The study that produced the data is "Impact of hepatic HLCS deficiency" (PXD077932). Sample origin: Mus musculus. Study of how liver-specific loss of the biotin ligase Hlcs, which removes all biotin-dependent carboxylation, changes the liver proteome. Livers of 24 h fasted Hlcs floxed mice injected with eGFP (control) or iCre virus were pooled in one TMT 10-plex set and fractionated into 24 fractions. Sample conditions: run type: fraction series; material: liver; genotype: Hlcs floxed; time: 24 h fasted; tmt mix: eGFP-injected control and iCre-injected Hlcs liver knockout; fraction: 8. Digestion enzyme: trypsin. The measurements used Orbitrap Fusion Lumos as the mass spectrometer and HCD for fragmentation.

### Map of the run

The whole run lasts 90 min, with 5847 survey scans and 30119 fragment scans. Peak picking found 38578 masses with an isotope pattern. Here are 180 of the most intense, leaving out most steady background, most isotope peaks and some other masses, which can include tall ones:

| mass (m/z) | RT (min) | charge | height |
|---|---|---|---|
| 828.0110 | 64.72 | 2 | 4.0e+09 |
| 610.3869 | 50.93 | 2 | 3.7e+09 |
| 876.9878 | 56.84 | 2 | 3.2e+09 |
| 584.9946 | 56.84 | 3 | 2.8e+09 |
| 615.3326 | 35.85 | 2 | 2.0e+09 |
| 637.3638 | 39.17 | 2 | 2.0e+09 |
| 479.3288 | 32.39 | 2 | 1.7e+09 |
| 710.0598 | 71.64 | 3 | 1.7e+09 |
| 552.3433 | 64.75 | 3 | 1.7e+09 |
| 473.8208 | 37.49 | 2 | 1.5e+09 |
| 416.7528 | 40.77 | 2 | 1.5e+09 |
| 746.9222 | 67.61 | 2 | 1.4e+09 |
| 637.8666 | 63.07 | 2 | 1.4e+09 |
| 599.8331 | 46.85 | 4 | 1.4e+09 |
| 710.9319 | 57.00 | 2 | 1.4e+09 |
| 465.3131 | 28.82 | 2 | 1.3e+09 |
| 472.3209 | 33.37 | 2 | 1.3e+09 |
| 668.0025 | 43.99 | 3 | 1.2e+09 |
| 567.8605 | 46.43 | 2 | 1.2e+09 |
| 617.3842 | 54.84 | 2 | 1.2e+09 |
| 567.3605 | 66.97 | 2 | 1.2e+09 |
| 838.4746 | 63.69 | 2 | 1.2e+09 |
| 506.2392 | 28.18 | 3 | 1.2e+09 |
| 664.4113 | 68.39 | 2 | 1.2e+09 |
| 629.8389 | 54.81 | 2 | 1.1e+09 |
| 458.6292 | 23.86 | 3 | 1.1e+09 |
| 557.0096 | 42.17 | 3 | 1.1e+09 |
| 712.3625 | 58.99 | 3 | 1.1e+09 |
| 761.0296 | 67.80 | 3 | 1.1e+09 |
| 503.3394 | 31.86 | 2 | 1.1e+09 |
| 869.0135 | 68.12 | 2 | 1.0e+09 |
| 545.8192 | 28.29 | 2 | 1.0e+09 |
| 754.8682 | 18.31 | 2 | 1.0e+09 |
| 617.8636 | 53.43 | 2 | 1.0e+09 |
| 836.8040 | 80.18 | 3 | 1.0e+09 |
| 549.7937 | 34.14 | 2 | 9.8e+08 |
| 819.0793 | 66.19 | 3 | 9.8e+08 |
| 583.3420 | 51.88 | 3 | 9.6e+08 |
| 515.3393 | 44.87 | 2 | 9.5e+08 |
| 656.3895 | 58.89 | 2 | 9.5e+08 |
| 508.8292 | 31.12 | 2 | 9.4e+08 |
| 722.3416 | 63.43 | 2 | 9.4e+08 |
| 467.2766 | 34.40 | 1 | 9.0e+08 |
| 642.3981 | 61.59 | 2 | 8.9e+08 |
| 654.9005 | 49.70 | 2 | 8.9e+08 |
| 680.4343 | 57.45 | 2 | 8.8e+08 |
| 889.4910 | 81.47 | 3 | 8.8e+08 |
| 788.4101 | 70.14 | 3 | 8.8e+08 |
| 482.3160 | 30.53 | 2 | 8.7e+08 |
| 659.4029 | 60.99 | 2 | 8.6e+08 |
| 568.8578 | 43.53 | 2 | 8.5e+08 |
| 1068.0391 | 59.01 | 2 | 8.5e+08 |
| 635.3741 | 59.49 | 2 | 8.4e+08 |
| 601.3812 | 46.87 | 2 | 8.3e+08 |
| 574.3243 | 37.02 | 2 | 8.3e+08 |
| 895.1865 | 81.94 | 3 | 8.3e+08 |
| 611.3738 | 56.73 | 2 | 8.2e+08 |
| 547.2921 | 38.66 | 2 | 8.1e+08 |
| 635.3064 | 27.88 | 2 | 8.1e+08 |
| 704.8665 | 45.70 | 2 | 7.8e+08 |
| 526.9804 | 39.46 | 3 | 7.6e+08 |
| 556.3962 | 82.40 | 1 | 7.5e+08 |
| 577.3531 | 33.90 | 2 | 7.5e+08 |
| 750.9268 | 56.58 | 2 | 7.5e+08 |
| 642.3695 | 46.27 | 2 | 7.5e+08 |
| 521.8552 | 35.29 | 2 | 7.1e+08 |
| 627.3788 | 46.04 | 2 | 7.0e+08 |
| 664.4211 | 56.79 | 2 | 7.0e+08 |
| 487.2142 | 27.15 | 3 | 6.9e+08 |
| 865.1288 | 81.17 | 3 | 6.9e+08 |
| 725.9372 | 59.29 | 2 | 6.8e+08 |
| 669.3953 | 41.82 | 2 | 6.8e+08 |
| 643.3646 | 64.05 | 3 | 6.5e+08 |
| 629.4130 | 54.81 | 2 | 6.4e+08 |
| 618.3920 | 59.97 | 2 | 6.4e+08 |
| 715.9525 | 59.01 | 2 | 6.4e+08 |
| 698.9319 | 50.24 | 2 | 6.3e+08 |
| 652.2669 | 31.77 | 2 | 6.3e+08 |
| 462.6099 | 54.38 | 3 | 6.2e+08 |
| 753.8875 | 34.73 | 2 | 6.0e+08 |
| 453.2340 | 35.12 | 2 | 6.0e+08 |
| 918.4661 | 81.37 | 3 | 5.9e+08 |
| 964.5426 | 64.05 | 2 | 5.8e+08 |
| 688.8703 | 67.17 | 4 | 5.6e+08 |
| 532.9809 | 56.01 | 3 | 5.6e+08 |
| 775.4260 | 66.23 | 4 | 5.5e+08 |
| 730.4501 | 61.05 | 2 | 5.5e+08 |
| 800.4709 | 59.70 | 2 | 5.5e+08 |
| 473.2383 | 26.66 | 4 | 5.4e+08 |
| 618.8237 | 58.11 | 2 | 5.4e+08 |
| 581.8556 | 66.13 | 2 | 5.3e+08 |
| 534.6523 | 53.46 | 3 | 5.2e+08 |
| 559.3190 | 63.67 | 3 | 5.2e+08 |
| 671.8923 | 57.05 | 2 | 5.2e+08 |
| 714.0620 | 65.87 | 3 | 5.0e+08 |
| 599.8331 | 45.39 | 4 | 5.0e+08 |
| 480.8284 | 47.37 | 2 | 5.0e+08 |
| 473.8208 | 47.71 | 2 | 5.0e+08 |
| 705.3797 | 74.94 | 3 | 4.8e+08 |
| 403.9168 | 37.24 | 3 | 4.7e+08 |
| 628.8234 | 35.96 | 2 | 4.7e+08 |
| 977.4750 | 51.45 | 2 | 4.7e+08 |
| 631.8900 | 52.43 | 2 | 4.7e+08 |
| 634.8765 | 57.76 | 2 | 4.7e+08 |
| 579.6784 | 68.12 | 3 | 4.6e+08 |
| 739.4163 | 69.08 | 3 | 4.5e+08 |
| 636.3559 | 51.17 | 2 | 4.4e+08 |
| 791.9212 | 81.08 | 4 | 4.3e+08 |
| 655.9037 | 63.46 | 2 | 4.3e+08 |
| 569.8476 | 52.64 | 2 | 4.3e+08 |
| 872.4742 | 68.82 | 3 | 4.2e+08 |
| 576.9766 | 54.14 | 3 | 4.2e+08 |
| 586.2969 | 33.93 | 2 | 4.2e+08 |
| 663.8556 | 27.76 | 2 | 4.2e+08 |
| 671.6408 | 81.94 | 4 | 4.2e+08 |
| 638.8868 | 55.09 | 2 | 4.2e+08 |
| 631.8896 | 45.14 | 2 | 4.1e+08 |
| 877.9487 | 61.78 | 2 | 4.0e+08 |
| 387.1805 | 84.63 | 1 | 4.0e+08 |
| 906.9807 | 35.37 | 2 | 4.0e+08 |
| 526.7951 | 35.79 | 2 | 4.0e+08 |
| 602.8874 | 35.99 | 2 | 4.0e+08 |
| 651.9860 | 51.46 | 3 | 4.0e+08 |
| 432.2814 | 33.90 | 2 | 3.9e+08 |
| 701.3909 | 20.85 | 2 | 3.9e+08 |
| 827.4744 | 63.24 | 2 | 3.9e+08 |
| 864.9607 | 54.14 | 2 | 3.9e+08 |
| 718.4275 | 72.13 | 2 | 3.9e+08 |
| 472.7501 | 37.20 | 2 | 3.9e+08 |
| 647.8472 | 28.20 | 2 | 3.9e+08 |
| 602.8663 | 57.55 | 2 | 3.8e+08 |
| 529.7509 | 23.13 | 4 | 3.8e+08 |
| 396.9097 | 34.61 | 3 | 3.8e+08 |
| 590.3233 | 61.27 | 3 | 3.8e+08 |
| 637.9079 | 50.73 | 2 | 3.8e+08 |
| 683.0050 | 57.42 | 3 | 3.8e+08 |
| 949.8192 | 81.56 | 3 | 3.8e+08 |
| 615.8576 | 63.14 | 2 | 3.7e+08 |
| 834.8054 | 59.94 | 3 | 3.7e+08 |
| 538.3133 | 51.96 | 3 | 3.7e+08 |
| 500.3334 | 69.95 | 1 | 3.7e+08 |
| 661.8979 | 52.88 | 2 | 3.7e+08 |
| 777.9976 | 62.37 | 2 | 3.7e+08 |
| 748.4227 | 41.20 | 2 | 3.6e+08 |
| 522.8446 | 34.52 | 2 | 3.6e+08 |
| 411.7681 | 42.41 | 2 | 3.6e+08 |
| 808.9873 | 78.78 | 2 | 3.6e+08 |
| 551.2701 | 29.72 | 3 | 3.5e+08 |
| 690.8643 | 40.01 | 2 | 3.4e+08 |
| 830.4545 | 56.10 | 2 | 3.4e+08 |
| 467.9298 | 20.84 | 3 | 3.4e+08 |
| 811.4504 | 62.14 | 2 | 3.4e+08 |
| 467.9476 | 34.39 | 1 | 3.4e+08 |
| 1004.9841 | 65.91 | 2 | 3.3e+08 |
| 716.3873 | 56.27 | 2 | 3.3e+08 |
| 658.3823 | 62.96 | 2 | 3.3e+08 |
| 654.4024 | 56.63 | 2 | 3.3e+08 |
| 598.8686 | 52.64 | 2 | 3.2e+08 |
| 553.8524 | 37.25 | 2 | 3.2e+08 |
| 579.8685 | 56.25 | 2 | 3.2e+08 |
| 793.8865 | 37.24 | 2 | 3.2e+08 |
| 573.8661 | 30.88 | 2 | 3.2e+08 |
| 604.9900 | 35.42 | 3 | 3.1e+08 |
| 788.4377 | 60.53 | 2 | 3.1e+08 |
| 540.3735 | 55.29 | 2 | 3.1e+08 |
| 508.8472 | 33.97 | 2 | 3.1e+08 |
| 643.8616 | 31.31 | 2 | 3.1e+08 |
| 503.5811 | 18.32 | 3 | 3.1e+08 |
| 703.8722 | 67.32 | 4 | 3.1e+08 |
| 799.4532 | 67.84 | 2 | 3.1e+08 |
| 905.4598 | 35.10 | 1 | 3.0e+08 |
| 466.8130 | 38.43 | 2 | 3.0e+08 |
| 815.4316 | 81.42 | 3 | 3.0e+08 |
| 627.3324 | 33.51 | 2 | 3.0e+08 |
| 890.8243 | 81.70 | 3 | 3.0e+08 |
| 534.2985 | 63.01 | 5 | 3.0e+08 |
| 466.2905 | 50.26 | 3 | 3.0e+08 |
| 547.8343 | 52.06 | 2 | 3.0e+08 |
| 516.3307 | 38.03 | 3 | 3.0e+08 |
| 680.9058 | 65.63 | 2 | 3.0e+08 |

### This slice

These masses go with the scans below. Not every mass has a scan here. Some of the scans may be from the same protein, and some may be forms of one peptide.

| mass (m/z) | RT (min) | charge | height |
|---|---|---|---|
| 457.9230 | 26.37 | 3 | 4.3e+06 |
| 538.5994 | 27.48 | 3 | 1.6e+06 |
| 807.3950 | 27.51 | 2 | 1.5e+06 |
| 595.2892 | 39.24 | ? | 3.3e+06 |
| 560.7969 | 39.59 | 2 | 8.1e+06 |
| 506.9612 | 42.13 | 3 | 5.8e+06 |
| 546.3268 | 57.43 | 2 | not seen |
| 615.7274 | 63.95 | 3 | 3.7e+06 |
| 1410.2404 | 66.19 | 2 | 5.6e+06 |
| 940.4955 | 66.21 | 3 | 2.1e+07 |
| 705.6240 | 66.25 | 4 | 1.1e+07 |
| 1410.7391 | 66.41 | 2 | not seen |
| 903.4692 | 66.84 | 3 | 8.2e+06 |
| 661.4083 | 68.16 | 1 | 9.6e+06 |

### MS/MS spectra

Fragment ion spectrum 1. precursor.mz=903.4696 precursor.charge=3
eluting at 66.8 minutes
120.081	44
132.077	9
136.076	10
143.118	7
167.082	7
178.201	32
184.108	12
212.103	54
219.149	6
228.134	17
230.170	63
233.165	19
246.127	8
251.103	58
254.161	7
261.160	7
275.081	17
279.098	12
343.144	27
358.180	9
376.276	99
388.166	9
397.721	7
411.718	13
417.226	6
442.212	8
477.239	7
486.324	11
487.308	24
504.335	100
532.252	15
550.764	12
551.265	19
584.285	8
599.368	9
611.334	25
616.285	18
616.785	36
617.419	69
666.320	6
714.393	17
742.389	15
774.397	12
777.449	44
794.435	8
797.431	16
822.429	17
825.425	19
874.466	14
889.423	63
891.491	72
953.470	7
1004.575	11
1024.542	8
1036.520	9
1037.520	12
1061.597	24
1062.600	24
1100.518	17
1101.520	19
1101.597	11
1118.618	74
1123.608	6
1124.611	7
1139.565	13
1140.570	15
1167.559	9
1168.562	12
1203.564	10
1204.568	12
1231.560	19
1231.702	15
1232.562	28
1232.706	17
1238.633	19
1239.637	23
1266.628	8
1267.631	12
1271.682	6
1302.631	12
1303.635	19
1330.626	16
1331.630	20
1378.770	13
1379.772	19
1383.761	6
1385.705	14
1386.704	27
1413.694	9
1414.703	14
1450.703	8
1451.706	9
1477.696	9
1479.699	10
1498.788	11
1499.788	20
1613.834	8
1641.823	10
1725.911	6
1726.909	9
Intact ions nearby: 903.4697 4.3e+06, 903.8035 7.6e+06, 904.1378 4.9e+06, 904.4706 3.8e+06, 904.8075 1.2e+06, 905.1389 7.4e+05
Assignment: DYPRPIM[Oxidation]PNMVFIGGINC[Carbamidomethyl]LQK[TMT6plex] (prob. 99%)
Interpreted peaks: F immonium at 120.081, Y immonium at 136.076, internal PN-CO at 184.108, internal PN at 212.103, internal IN at 228.134, cleaved tag at 230.170, internal FI-CO at 233.165, a2 at 251.103, internal PR at 254.161, internal FI at 261.160, internal NC[Carbamidomethyl] at 275.081, b2 at 279.098, internal PNM at 343.144, internal PIM[Oxidation] at 358.180, y1 at 376.276, internal INC[Carbamidomethyl] at 388.166, internal YPR at 417.226, internal PNMV at 442.212, y2-H2O at 486.324, y2-NH3 at 487.308, y2 at 504.335, b4 at 532.252, b9^2+ at 550.764, internal PRPIM[Oxidation] at 611.334, b10^2+ at 616.285, y3 at 617.419, a6 at 714.393, b6 at 742.389, y4 at 777.449, b7-CH4SO at 825.425, y5-NH3 at 874.466, b7 at 889.423, y5 at 891.491, y6 at 1004.575, b9-CH4SO at 1036.520, y7 at 1061.597, y7 13C at 1062.600, b9 at 1100.518, b9 13C at 1101.520, y8-NH3 at 1101.597, y8 at 1118.618, b10-CH4SO at 1167.559, b10-CH4SO 13C at 1168.562, a10 at 1203.564, a10 13C at 1204.568, b10 at 1231.560, y9 at 1231.702, b10 13C at 1232.562, y9 13C at 1232.706, b11-CH4SO at 1266.628, a11 at 1302.631, a11 13C at 1303.635, b11 at 1330.626, b11 13C at 1331.630, y10 at 1378.770, y10 13C at 1379.772, b12-CH4SO at 1413.694, b12-CH4SO 13C at 1414.703, b12 at 1477.696

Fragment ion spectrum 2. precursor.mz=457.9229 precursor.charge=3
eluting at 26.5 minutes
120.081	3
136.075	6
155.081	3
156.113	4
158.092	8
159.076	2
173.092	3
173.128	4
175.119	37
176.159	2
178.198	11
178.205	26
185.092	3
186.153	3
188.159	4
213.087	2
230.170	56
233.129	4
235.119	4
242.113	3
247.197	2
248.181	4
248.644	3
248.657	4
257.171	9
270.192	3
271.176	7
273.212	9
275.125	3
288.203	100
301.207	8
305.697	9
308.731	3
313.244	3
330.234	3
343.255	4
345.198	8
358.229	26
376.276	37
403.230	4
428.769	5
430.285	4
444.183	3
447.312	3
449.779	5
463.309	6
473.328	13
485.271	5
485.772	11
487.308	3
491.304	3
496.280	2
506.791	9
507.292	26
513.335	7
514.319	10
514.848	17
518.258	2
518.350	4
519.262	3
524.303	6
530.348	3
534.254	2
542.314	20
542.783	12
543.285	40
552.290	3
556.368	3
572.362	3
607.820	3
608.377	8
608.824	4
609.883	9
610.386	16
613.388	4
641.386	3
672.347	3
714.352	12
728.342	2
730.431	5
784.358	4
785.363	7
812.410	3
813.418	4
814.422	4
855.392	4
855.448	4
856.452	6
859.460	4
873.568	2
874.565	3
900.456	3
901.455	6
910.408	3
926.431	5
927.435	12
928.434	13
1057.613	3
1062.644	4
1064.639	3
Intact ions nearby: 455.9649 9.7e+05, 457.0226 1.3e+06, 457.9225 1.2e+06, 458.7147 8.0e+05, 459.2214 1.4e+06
Assignment: [TMT6plex]-AGPSVGRDDIR (prob. 99%)
Interpreted peaks: y1-NH3 at 158.092, y1 at 175.119, cleaved tag at 230.170, internal GPS at 242.113, y2-H2O at 270.192, y2-NH3 at 271.176, a1 at 273.212, y2 at 288.203, b1 at 301.207, a2 at 330.234, b2 at 358.229, y3 at 403.230, internal GRDD at 444.183, b8^2+ at 485.271, a4 at 514.319, y4 at 518.258, b4-H2O at 524.303, b4 at 542.314, b9^2+ at 542.783, a5 at 613.388, b5 at 641.386, y6-NH3 at 714.352, y7-NH3 at 813.418, y7-NH3 13C at 814.422, y8-NH3 at 900.456

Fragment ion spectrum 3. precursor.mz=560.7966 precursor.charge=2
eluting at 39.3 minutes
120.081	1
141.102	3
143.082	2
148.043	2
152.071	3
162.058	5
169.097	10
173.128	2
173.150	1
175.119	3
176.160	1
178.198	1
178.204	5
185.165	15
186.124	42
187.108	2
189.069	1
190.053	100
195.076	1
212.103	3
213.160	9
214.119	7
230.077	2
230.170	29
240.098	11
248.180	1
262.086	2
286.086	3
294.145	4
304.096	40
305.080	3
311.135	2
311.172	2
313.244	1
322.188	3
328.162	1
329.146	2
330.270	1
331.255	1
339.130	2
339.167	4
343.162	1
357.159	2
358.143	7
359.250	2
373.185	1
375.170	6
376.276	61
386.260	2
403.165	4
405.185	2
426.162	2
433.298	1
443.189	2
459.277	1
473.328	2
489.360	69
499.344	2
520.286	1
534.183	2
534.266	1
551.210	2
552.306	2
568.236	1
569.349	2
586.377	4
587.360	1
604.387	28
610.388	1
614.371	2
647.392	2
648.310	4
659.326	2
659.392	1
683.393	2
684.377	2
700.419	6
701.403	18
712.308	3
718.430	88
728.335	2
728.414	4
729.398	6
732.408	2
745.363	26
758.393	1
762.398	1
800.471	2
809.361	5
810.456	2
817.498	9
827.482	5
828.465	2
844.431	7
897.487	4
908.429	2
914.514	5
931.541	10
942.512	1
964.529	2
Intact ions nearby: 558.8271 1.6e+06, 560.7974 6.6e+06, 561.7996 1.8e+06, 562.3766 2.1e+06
Assignment: [Acetyl]-M[Oxidation]NVNDLK[TMT6plex] (prob. 99%)
Interpreted peaks: a1 at 162.058, internal NV-CO at 186.124, b1 at 190.053, internal NV at 214.119, internal ND at 230.077, cleaved tag at 230.170, b2-CH4SO at 240.098, b2-H2O at 286.086, b2 at 304.096, internal NVN at 328.162, internal VND at 329.146, b3-CH4SO at 339.167, internal NDL at 343.162, y1-NH3 at 359.250, a3 at 375.170, y1 at 376.276, b3 at 403.165, internal NVND at 443.189, y2 at 489.360, b5-CH4SO at 568.236, y3-H2O at 586.377, y3-NH3 at 587.360, y3 at 604.387, y4-H2O at 700.419, y4-NH3 at 701.403, y4 at 718.430, y5-NH3 at 800.471, y5 at 817.498, y6-NH3 at 914.514, y6 at 931.541

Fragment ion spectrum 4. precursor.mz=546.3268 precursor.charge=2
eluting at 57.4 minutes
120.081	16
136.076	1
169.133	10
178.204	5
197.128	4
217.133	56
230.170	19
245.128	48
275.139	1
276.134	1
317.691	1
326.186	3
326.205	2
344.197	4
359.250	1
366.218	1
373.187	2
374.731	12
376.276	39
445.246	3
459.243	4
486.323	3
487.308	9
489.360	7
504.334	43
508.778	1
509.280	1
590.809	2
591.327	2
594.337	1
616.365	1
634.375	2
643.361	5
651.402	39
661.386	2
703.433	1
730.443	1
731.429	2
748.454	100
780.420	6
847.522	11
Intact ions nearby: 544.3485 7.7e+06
Assignment: FPVPFQK[TMT6plex] (prob. 99%)
Interpreted peaks: F immonium at 120.081, internal PV-CO at 169.133, internal PV at 197.128, a2 at 217.133, cleaved tag at 230.170, b2 at 245.128, internal FQ at 276.134, b3-H2O at 326.186, b3 at 344.197, y1-NH3 at 359.250, y4-NH3^2+ at 366.218, internal PFQ at 373.187, y4^2+ at 374.731, y1 at 376.276, y2-H2O at 486.323, y2-NH3 at 487.308, y2 at 504.334, y3-NH3 at 634.375, y3 at 651.402, y4-H2O at 730.443, y4-NH3 at 731.429, y4 at 748.454, y5 at 847.522

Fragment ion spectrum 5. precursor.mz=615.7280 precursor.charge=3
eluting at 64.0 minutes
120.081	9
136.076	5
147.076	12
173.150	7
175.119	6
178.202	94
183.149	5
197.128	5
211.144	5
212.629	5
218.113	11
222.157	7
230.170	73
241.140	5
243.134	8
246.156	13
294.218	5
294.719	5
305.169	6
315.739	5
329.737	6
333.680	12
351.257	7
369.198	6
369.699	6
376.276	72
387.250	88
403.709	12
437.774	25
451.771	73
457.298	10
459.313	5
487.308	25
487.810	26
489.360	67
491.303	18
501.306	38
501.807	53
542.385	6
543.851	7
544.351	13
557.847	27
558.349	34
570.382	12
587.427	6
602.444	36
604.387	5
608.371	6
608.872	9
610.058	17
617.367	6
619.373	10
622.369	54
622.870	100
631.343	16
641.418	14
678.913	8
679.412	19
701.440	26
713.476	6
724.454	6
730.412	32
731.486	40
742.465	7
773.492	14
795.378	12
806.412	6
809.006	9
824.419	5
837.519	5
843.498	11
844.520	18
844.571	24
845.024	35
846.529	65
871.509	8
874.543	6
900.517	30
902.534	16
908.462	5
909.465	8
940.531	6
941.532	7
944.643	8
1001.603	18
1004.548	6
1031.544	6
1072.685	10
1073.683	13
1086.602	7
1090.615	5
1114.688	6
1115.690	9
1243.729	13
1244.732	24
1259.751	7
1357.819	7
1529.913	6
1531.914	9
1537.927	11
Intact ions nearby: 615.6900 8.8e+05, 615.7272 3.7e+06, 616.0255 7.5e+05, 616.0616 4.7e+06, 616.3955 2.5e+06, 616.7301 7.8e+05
Assignment: [TMT6plex]-K[TMT6plex]ADEVLEILK[TMT6plex] (prob. 99%)
Interpreted peaks: cleaved tag at 230.170, b1^2+ at 294.218, b2^2+ at 329.737, y1 at 376.276, b3^2+ at 387.250, b4^2+ at 451.771, y2 at 489.360, b5^2+ at 501.306, b6^2+ at 557.847, b6^2+ 13C at 558.349, b1 at 587.427, y3 at 602.444, b7^2+ at 622.369, b8^2+ at 678.913, y4-H2O at 713.476, y4 at 731.486, b3 at 773.492, y5 at 844.571, a4 at 874.543, b4 at 902.534, b5 at 1001.603, y7 at 1072.685, y7 13C at 1073.683, b6 at 1114.688, b7 at 1243.729
Another precursor seems to contribute: [TMT6plex]-LAC[Carbamidomethyl]GVIGIAQ, charge 2, m/z 615.86; its peaks: y1 at 147.076, y2 at 218.113, b4 at 631.343, b5 at 730.412, b6 at 843.498, b7 at 900.517

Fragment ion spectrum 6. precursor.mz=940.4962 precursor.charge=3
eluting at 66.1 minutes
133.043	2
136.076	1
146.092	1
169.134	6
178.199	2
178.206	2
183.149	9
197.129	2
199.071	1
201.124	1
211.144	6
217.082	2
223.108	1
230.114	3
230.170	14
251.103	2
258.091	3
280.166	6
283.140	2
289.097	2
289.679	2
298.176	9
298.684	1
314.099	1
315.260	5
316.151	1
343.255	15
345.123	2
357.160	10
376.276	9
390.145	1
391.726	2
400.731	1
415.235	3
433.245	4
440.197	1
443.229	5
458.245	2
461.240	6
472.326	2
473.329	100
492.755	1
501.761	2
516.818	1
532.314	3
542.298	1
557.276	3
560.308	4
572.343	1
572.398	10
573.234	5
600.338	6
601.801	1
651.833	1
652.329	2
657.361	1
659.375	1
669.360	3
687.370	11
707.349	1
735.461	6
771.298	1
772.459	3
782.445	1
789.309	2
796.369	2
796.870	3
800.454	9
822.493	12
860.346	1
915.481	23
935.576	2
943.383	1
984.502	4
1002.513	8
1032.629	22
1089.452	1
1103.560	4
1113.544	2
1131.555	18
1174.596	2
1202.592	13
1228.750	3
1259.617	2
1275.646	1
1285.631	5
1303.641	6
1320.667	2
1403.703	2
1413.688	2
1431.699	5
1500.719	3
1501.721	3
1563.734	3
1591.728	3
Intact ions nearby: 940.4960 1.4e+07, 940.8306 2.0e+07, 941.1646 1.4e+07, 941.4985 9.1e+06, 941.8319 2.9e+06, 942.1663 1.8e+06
Assignment: [TMT6plex]-LPC[Carbamidomethyl]SLDSEATQC[Carbamidomethyl]PVPLSYVPK[TMT6plex] (prob. 99%)
Interpreted peaks: C(cam) immonium at 133.043, Y immonium at 136.076, internal PV-CO at 169.134, internal PL-CO at 183.149, internal PV at 197.129, internal SE-H2O at 199.071, internal SL at 201.124, internal PL at 211.144, internal SE at 217.082, internal SY-CO at 223.108, internal TQ at 230.114, cleaved tag at 230.170, internal SY at 251.103, internal PC[Carbamidomethyl] at 258.091, internal PLS-H2O at 280.166, internal QC[Carbamidomethyl] at 289.097, internal PLS at 298.176, a1 at 315.260, internal SLD at 316.151, b1 at 343.255, internal PC[Carbamidomethyl]S at 345.123, internal C[Carbamidomethyl]PV at 357.160, y1 at 376.276, internal TQC[Carbamidomethyl] at 390.145, internal PLSY at 461.240, y2 at 473.329, y7^2+ at 516.818, internal PLSYV at 560.308, a3 at 572.343, y3 at 572.398, internal PC[Carbamidomethyl]SLD at 573.234, b3 at 600.338, internal PVPLSY at 657.361, a4 at 659.375, b4-H2O at 669.360, b4 at 687.370, y4 at 735.461, a5 at 772.459, b5-H2O at 782.445, b5 at 800.454, y5 at 822.493, b6 at 915.481, y6 at 935.576, b7-H2O at 984.502, b7 at 1002.513, y7 at 1032.629, a8 at 1103.560, b8-H2O at 1113.544, b8 at 1131.555, a9 at 1174.596, b9 at 1202.592, y9 at 1228.750, a10 at 1275.646, b10-H2O at 1285.631, b10 at 1303.641, a11 at 1403.703, b11-H2O at 1413.688, b11 at 1431.699, a12 at 1563.734, b12 at 1591.728

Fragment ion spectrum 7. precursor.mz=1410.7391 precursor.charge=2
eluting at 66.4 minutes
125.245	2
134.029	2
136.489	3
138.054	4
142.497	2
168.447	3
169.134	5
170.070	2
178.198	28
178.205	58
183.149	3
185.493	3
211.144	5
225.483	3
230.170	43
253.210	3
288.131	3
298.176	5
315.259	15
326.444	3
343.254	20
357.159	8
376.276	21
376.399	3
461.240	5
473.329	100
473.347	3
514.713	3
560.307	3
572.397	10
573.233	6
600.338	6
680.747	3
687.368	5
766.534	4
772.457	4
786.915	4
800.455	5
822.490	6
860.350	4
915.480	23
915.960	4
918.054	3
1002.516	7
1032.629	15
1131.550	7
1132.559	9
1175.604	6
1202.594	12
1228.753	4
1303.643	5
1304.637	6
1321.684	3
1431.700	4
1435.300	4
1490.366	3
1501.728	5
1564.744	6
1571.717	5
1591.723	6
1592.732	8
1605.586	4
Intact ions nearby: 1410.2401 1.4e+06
Assignment: [TMT6plex]-LPC[Carbamidomethyl]SLDSEATQC[Carbamidomethyl]PVPLSYVPK[TMT6plex] with an M+1 precursor (prob. 99%)
Interpreted peaks: internal PL-CO at 183.149, internal PL at 211.144, cleaved tag at 230.170, internal PLS at 298.176, a1 at 315.259, b1 at 343.254, internal C[Carbamidomethyl]PV at 357.159, y1 at 376.276, internal PLSY at 461.240, y2 at 473.329, internal PLSYV at 560.307, y3 at 572.397, internal PC[Carbamidomethyl]SLD at 573.233, b3 at 600.338, b4 at 687.368, a5 at 772.457, b5 at 800.455, y5 at 822.490, b6 at 915.480, b7 at 1002.516, y7 at 1032.629, b8 at 1131.550, b8 13C at 1132.559, b9 at 1202.594, y9 at 1228.753, b10 at 1303.643, b10 13C at 1304.637, b11 at 1431.700, b12 at 1591.723, b12 13C at 1592.732

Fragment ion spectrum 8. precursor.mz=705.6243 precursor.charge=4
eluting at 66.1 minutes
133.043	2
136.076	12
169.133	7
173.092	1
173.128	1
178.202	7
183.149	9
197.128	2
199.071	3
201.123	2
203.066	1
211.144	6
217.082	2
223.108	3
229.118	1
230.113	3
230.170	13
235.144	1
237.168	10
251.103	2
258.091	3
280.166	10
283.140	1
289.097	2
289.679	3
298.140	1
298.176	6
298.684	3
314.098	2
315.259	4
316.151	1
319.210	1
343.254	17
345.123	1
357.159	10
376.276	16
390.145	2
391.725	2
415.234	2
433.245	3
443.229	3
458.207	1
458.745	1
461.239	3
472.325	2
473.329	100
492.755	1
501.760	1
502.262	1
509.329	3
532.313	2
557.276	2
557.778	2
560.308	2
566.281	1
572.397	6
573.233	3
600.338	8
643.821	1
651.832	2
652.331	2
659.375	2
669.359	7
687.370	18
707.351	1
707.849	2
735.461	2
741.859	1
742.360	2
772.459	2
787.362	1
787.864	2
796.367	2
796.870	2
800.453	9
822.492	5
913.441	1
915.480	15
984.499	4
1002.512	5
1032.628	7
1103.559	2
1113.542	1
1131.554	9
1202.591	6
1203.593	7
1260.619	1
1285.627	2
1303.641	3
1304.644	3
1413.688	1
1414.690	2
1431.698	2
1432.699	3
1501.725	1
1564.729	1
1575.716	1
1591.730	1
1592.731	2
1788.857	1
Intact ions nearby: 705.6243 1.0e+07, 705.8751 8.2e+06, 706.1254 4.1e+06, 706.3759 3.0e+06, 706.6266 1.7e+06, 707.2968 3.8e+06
The same neutral mass as scan 6, at another charge and at about the same time. Recurring here: that scan's b11, b12, y1, y2, y3, y4, y5 and y7.
Assignment: [TMT6plex]-LPC[Carbamidomethyl]SLDSEATQC[Carbamidomethyl]PVPLSYVPK[TMT6plex] (prob. 99%)
Interpreted peaks: C(cam) immonium at 133.043, Y immonium at 136.076, internal PV-CO at 169.133, internal AT at 173.092, internal SL-CO at 173.128, internal PL-CO at 183.149, internal PV at 197.128, internal SE-H2O at 199.071, internal SL at 201.123, internal DS at 203.066, internal PL at 211.144, internal SE at 217.082, internal SY-CO at 223.108, internal LD at 229.118, internal TQ at 230.113, cleaved tag at 230.170, y2^2+ at 237.168, internal SY at 251.103, internal PC[Carbamidomethyl] at 258.091, internal PLS-H2O at 280.166, internal QC[Carbamidomethyl] at 289.097, internal SLD-H2O at 298.140, internal PLS at 298.176, a1 at 315.259, internal SLD at 316.151, b1 at 343.254, internal PC[Carbamidomethyl]S at 345.123, internal C[Carbamidomethyl]PV at 357.159, y1 at 376.276, internal TQC[Carbamidomethyl] at 390.145, internal PC[Carbamidomethyl]SL at 458.207, internal PLSY at 461.239, y2 at 473.329, internal PLSYV at 560.308, y3 at 572.397, internal PC[Carbamidomethyl]SLD at 573.233, b3 at 600.338, a4 at 659.375, b4-H2O at 669.359, b4 at 687.370, y4 at 735.461, a5 at 772.459, b5 at 800.453, y5 at 822.492, b6 at 915.480, b7-H2O at 984.499, b7 at 1002.512, y7 at 1032.628, a8 at 1103.559, b8-H2O at 1113.542, b8 at 1131.554, b9 at 1202.591, b9 13C at 1203.593, b10-H2O at 1285.627, b10 at 1303.641, b10 13C at 1304.644, b11-H2O at 1413.688, b11-H2O 13C at 1414.690, b11 at 1431.698, b11 13C at 1432.699, b12 at 1591.730, b12 13C at 1592.731

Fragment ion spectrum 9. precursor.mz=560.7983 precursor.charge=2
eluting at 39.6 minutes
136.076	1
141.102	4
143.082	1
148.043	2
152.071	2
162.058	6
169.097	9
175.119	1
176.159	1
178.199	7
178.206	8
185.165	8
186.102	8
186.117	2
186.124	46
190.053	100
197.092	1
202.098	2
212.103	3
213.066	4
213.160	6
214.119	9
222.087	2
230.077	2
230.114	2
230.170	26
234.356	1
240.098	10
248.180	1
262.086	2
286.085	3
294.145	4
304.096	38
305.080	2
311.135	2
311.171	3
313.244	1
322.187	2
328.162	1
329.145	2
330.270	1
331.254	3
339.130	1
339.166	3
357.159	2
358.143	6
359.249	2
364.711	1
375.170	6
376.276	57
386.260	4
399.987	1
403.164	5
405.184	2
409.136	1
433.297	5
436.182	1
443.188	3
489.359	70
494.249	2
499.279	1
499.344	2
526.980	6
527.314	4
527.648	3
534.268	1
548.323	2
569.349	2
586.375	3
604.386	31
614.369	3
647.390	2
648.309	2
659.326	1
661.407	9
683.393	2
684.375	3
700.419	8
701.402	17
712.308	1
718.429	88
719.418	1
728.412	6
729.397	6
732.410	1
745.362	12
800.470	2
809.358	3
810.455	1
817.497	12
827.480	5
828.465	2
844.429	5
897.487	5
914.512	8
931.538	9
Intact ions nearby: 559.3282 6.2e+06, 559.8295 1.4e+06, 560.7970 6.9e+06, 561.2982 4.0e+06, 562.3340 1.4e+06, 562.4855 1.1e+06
The same precursor as scan 3 and at about the same time. The peaks in common include scan 3's b2, b3, y1, y2, y3, y4, y5 and y6.
Assignment: [Acetyl]-M[Oxidation]NVNDLK[TMT6plex] (prob. 99%)
Interpreted peaks: a1 at 162.058, internal NV-CO at 186.124, b1 at 190.053, internal NV at 214.119, internal ND at 230.077, cleaved tag at 230.170, b2-CH4SO at 240.098, b2-H2O at 286.085, b2 at 304.096, internal NVN at 328.162, internal VND at 329.145, b3-CH4SO at 339.166, y1-NH3 at 359.249, a3 at 375.170, y1 at 376.276, b3 at 403.164, internal NVND at 443.188, y2 at 489.359, y3-H2O at 586.375, y3 at 604.386, y4-H2O at 700.419, y4-NH3 at 701.402, y4 at 718.429, y5-NH3 at 800.470, y5 at 817.497, y6-NH3 at 914.512, y6 at 931.538

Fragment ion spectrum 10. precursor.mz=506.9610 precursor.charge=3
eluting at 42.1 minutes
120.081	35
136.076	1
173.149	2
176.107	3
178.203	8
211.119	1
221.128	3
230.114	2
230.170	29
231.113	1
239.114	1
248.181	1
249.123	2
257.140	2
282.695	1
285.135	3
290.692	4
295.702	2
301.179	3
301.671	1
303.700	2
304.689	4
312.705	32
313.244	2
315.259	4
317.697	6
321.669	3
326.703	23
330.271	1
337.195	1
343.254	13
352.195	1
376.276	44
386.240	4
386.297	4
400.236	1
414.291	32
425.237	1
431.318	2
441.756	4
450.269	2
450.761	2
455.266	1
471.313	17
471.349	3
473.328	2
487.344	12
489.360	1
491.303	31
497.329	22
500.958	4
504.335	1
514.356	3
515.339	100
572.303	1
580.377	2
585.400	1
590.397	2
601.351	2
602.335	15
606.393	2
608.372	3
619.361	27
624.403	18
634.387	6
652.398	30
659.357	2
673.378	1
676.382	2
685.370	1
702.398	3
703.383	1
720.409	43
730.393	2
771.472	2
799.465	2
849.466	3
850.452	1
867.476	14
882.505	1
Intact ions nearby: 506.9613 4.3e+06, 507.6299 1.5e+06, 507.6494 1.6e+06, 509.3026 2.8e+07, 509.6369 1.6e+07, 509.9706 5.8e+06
Assignment: [TMT6plex]-LATHFTQDK[TMT6plex] (prob. 99%)
Interpreted peaks: F immonium at 120.081, internal TH-CO at 211.119, internal FT-CO at 221.128, internal TQ at 230.114, cleaved tag at 230.170, internal FT-H2O at 231.113, internal TH at 239.114, internal FT at 249.123, internal HF-CO at 257.140, internal HF at 285.135, y3-H2O^2+ at 301.179, y3-NH3^2+ at 301.671, a1 at 315.259, b4-H2O^2+ at 317.697, b4^2+ at 326.703, b1 at 343.254, y4-NH3^2+ at 352.195, y1 at 376.276, a2 at 386.297, b5^2+ at 400.236, b2 at 414.291, y5-H2O^2+ at 425.237, b6-H2O^2+ at 441.756, b6^2+ at 450.761, a3 at 487.344, y2 at 491.303, b3-H2O at 497.329, precursor-H2O^3+ at 500.958, b3 at 515.339, b8^2+ at 572.303, y3-H2O at 601.351, y3-NH3 at 602.335, y3 at 619.361, a4 at 624.403, b4-H2O at 634.387, b4 at 652.398, y4-H2O at 702.398, y4-NH3 at 703.383, y4 at 720.409, a5 at 771.472, b5 at 799.465, y5-H2O at 849.466, y5-NH3 at 850.452, y5 at 867.476, b6-H2O at 882.505

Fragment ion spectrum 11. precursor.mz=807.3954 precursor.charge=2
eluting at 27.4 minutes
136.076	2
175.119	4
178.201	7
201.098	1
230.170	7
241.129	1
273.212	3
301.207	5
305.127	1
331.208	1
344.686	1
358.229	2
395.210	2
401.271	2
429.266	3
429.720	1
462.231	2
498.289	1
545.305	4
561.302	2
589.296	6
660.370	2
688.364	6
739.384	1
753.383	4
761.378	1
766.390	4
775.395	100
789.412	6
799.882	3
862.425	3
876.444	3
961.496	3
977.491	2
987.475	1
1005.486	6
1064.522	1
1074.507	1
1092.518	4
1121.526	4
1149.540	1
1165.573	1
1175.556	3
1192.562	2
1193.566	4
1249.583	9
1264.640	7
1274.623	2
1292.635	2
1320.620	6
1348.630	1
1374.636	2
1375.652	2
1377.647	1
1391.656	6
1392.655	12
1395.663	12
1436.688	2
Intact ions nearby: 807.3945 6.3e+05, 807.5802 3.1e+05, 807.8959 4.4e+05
Assignment: [TMT6plex]-AGAC[Carbamidomethyl]VTSESTVM[Oxidation]R (prob. 99%)
Interpreted peaks: y1 at 175.119, cleaved tag at 230.170, a1 at 273.212, b1 at 301.207, y2-NH3 at 305.127, b2 at 358.229, a3 at 401.271, b3 at 429.266, y5-CH4SO at 545.305, a4 at 561.302, b4 at 589.296, a5 at 660.370, b5 at 688.364, y7-CH4SO at 761.378, precursor-CH4SO^2+ at 775.395, b6 at 789.412, y8-CH4SO at 862.425, b7 at 876.444, y9-CH4SO at 961.496, a8 at 977.491, b8-H2O at 987.475, b8 at 1005.486, a9 at 1064.522, b9-H2O at 1074.507, b9 at 1092.518, y10-CH4SO at 1121.526, a10 at 1165.573, b10-H2O at 1175.556, y11-CH4SO at 1192.562, b10 at 1193.566, y12-CH4SO at 1249.583, a11 at 1264.640, b11-H2O at 1274.623, b11 at 1292.635

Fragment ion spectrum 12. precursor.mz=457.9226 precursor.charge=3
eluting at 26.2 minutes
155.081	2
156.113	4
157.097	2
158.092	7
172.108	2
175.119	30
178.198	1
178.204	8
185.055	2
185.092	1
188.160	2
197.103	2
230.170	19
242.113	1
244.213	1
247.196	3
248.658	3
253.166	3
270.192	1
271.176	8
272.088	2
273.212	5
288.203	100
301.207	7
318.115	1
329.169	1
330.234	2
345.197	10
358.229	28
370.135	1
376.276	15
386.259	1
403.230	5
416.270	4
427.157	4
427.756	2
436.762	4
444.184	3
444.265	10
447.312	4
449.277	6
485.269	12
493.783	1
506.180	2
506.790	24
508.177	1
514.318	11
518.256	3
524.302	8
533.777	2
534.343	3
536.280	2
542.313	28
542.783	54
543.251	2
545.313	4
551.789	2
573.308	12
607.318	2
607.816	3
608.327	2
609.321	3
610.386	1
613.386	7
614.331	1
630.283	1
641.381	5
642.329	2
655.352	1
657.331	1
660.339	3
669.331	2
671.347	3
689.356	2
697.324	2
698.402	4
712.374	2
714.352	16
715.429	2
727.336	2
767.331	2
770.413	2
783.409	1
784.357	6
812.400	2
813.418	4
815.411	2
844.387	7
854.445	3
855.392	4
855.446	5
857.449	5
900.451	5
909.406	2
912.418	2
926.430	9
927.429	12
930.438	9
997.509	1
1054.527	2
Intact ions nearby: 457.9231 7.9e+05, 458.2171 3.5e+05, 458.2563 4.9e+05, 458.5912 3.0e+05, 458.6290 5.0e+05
Same precursor as scan 2 and at about the same time. The peaks in common include scan 2's b4, b5, b8^2+, b9^2+, y1, y2, y3 and y4.
Assignment: [TMT6plex]-AGPSVGRDDIR (prob. 99%)
Interpreted peaks: internal GP at 155.081, internal VG at 157.097, y1-NH3 at 158.092, y1 at 175.119, internal PS at 185.092, cleaved tag at 230.170, internal GPS at 242.113, y2-H2O at 270.192, y2-NH3 at 271.176, a1 at 273.212, y2 at 288.203, b1 at 301.207, y5-NH3^2+ at 329.169, a2 at 330.234, b2 at 358.229, y3 at 403.230, b7^2+ at 427.756, internal GRDD at 444.184, b8^2+ at 485.269, a4 at 514.318, y4 at 518.256, b4-H2O at 524.302, b9-H2O^2+ at 533.777, y10^2+ at 536.280, b4 at 542.313, b9^2+ at 542.783, a5 at 613.386, b5 at 641.381, y5-NH3 at 657.331, b6 at 698.402, y6-NH3 at 714.352, y7-NH3 at 813.418, y8-NH3 at 900.451, y9-NH3 at 997.509, y10-NH3 at 1054.527

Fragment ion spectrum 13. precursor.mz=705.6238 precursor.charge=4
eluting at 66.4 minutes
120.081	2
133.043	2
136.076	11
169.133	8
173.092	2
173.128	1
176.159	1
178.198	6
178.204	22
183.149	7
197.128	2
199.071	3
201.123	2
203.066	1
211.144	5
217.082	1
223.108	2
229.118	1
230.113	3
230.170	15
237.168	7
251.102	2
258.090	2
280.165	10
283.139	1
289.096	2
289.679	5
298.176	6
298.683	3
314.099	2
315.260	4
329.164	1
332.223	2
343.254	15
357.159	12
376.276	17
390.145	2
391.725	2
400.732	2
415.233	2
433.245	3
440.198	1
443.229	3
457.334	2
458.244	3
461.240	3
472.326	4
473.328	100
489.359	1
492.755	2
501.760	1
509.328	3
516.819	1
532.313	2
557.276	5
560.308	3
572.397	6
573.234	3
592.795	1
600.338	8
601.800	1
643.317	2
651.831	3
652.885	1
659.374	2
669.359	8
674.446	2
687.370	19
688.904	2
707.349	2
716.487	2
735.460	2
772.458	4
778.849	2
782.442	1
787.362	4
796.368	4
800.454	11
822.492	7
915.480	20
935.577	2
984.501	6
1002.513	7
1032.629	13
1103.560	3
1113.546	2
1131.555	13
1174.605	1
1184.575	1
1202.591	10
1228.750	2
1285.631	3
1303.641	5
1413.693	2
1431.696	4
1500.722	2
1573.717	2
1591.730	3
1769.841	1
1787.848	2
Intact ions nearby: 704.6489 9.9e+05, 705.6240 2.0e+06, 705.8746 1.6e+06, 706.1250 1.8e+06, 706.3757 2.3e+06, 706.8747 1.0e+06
The same neutral mass as scan 6, at another charge and at about the same time. Shared peaks include scan 6's y2, y3, y4, y5, y6, y7, y7^2+ and y9.
Assignment: [TMT6plex]-LPC[Carbamidomethyl]SLDSEATQC[Carbamidomethyl]PVPLSYVPK[TMT6plex] (prob. 99%)
Interpreted peaks: C(cam) immonium at 133.043, Y immonium at 136.076, internal PV-CO at 169.133, internal AT at 173.092, internal SL-CO at 173.128, internal PL-CO at 183.149, internal PV at 197.128, internal SE-H2O at 199.071, internal SL at 201.123, internal DS at 203.066, internal PL at 211.144, internal SE at 217.082, internal SY-CO at 223.108, internal LD at 229.118, internal TQ at 230.113, cleaved tag at 230.170, y2^2+ at 237.168, internal SY at 251.102, internal PC[Carbamidomethyl] at 258.090, internal PLS-H2O at 280.165, internal QC[Carbamidomethyl] at 289.096, internal PLS at 298.176, a1 at 315.260, b1 at 343.254, internal C[Carbamidomethyl]PV at 357.159, y1 at 376.276, internal TQC[Carbamidomethyl] at 390.145, internal PLSY at 461.240, y2 at 473.328, y7^2+ at 516.819, internal PLSYV at 560.308, y3 at 572.397, internal PC[Carbamidomethyl]SLD at 573.234, b3 at 600.338, a4 at 659.374, b4-H2O at 669.359, b4 at 687.370, y4 at 735.460, a5 at 772.458, b5-H2O at 782.442, b5 at 800.454, y5 at 822.492, b6 at 915.480, y6 at 935.577, b7-H2O at 984.501, b7 at 1002.513, y7 at 1032.629, a8 at 1103.560, b8-H2O at 1113.546, b8 at 1131.555, a9 at 1174.605, b9-H2O at 1184.575, b9 at 1202.591, y9 at 1228.750, b10-H2O at 1285.631, b10 at 1303.641, b11-H2O at 1413.693, b11 at 1431.696, b12-H2O at 1573.717, b12 at 1591.730, b14-H2O at 1769.841, b14 at 1787.848

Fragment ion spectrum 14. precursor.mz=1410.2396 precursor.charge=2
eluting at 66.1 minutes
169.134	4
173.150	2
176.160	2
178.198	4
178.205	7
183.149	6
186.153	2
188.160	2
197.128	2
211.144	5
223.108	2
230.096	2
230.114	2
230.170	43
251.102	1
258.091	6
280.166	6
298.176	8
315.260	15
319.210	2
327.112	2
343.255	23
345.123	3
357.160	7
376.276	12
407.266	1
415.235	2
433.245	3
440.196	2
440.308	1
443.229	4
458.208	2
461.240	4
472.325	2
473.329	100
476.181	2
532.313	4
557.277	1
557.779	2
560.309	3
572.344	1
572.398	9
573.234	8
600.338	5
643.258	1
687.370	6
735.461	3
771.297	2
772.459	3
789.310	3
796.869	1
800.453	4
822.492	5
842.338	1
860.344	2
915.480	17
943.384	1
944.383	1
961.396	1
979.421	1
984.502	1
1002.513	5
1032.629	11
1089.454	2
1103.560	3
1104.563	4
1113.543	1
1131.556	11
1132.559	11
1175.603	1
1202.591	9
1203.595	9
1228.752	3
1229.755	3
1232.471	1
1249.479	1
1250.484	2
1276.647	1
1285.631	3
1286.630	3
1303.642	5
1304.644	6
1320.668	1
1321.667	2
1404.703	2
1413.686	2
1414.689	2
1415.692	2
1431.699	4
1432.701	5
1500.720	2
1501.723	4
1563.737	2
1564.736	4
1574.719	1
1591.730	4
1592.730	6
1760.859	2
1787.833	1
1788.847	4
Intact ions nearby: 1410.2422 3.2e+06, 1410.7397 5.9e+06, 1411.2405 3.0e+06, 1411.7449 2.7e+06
Same neutral mass as scan 13, in a different charge state and at about the same time. Recurring here: scan 13's b12, y1, y2, y3, y4, y5, y7 and y9.
Assignment: [TMT6plex]-LPC[Carbamidomethyl]SLDSEATQC[Carbamidomethyl]PVPLSYVPK[TMT6plex] (prob. 99%)
Interpreted peaks: internal PV-CO at 169.134, internal PL-CO at 183.149, internal PV at 197.128, internal PL at 211.144, internal SY-CO at 223.108, internal PC[Carbamidomethyl]-CO at 230.096, internal TQ at 230.114, cleaved tag at 230.170, internal SY at 251.102, internal PC[Carbamidomethyl] at 258.091, internal PLS-H2O at 280.166, internal PLS at 298.176, a1 at 315.260, internal PC[Carbamidomethyl]S-H2O at 327.112, b1 at 343.255, internal PC[Carbamidomethyl]S at 345.123, internal C[Carbamidomethyl]PV at 357.160, y1 at 376.276, internal PVPL at 407.266, b2 at 440.308, internal PC[Carbamidomethyl]SL at 458.208, internal PLSY at 461.240, y2 at 473.329, internal C[Carbamidomethyl]SLD at 476.181, internal PLSYV at 560.309, a3 at 572.344, y3 at 572.398, internal PC[Carbamidomethyl]SLD at 573.234, b3 at 600.338, b4 at 687.370, y4 at 735.461, a5 at 772.459, b5 at 800.453, y5 at 822.492, b6 at 915.480, b7-H2O at 984.502, b7 at 1002.513, y7 at 1032.629, a8 at 1103.560, a8 13C at 1104.563, b8-H2O at 1113.543, b8 at 1131.556, b8 13C at 1132.559, b9 at 1202.591, b9 13C at 1203.595, y9 at 1228.752, y9 13C at 1229.755, b10-H2O at 1285.631, b10-H2O 13C at 1286.630, b10 at 1303.642, b10 13C at 1304.644, b11-H2O at 1413.686, b11-H2O 13C at 1414.689, b11-H2O 13C2 at 1415.692, b11 at 1431.699, b11 13C at 1432.701, a12 at 1563.737, b12 at 1591.730, b12 13C at 1592.730

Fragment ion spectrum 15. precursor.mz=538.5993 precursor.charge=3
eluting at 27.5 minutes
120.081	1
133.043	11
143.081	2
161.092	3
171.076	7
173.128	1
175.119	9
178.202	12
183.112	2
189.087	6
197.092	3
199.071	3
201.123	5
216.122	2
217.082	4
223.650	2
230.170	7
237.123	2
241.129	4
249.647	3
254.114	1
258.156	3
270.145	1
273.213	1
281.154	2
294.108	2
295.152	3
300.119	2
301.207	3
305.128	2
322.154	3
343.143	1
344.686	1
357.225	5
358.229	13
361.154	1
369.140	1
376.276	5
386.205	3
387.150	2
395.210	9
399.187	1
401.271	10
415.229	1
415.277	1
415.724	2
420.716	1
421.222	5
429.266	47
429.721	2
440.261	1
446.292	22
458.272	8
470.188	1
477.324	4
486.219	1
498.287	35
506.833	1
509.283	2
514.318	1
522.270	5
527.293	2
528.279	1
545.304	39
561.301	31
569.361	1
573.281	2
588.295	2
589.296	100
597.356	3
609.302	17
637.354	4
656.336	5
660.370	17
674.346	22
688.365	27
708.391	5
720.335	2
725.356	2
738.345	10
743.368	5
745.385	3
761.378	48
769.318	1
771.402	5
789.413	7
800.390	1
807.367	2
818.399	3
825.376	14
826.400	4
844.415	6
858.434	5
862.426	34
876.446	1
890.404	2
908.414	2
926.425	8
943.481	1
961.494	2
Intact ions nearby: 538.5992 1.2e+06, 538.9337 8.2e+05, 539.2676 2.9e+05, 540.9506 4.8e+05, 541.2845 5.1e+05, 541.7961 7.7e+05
The same neutral mass as scan 11, at another charge and at about the same time. The peaks in common include scan 11's b1, b2, b3, b4, b5, b6, b7 and y1.
Assignment: [TMT6plex]-AGAC[Carbamidomethyl]VTSESTVM[Oxidation]R (prob. 99%)
Interpreted peaks: C(cam) immonium at 133.043, y1 at 175.119, cleaved tag at 230.170, y2-CH4SO at 258.156, a1 at 273.213, b1 at 301.207, y2-NH3 at 305.128, y2 at 322.154, internal C[Carbamidomethyl]VT-H2O at 343.143, y3-CH4SO at 357.225, b2 at 358.229, internal C[Carbamidomethyl]VT at 361.154, a3 at 401.271, y3 at 421.222, b3 at 429.266, y4-CH4SO at 458.272, y4 at 522.270, y5-CH4SO at 545.304, a4 at 561.301, b4 at 589.296, y5 at 609.302, a5 at 660.370, y6-CH4SO at 674.346, b5 at 688.365, y6-H2O at 720.335, y6 at 738.345, y7-CH4SO at 761.378, b6-H2O at 771.402, b6 at 789.413, y7-H2O at 807.367, y7 at 825.376, b7-H2O at 858.434, y8-CH4SO at 862.426, b7 at 876.446, y8-H2O at 908.414, y8 at 926.425, y9-CH4SO at 961.494

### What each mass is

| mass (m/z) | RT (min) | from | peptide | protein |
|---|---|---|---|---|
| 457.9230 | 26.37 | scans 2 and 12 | [TMT6plex]-AGPSVGRDDIR | Selenoo |
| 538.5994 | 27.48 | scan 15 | [TMT6plex]-AGAC[Carbamidomethyl]VTSESTVM[Oxidation]R | Selenoo |
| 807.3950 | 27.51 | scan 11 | [TMT6plex]-AGAC[Carbamidomethyl]VTSESTVM[Oxidation]R | Selenoo |
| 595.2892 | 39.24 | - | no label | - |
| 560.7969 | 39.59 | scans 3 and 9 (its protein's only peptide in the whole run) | [Acetyl]-M[Oxidation]NVNDLK[TMT6plex] | Uap1 (rests on one peptide) |
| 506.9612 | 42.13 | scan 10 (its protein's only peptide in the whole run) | [TMT6plex]-LATHFTQDK[TMT6plex] | Pex5 (rests on one peptide) |
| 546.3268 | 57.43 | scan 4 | FPVPFQK[TMT6plex] | Ugt1a1 |
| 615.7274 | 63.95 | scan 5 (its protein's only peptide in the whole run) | [TMT6plex]-K[TMT6plex]ADEVLEILK[TMT6plex] | Snrnp200 (rests on one peptide) |
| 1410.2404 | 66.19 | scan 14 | [TMT6plex]-LPC[Carbamidomethyl]SLDSEATQC[Carbamidomethyl]PVPLSYVPK[TMT6plex] | Ugt1a1 |
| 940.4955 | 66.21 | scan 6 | [TMT6plex]-LPC[Carbamidomethyl]SLDSEATQC[Carbamidomethyl]PVPLSYVPK[TMT6plex] | Ugt1a1 |
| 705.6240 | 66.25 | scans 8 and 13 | [TMT6plex]-LPC[Carbamidomethyl]SLDSEATQC[Carbamidomethyl]PVPLSYVPK[TMT6plex] | Ugt1a1 |
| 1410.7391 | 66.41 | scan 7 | [TMT6plex]-LPC[Carbamidomethyl]SLDSEATQC[Carbamidomethyl]PVPLSYVPK[TMT6plex] with an M+1 precursor | Ugt1a1 |
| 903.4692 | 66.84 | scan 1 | DYPRPIM[Oxidation]PNMVFIGGINC[Carbamidomethyl]LQK[TMT6plex] | Ugt1a1 |
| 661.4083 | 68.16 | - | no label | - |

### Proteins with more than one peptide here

- Scans 1, 4, 6, 7, 8, 13 and 14: 3 peptides of UDP-glucuronosyltransferase 1A1 (Ugt1a1, Q63886). These scans cover residues 81-87, 177-197 and 265-285 of its 535 residues.
- Scans 2, 11, 12 and 15: 2 peptides of Protein adenylyltransferase SelO, mitochondrial (Selenoo, Q9DBC0). These scans cover residues 217-229 and 271-281 of its 667 residues.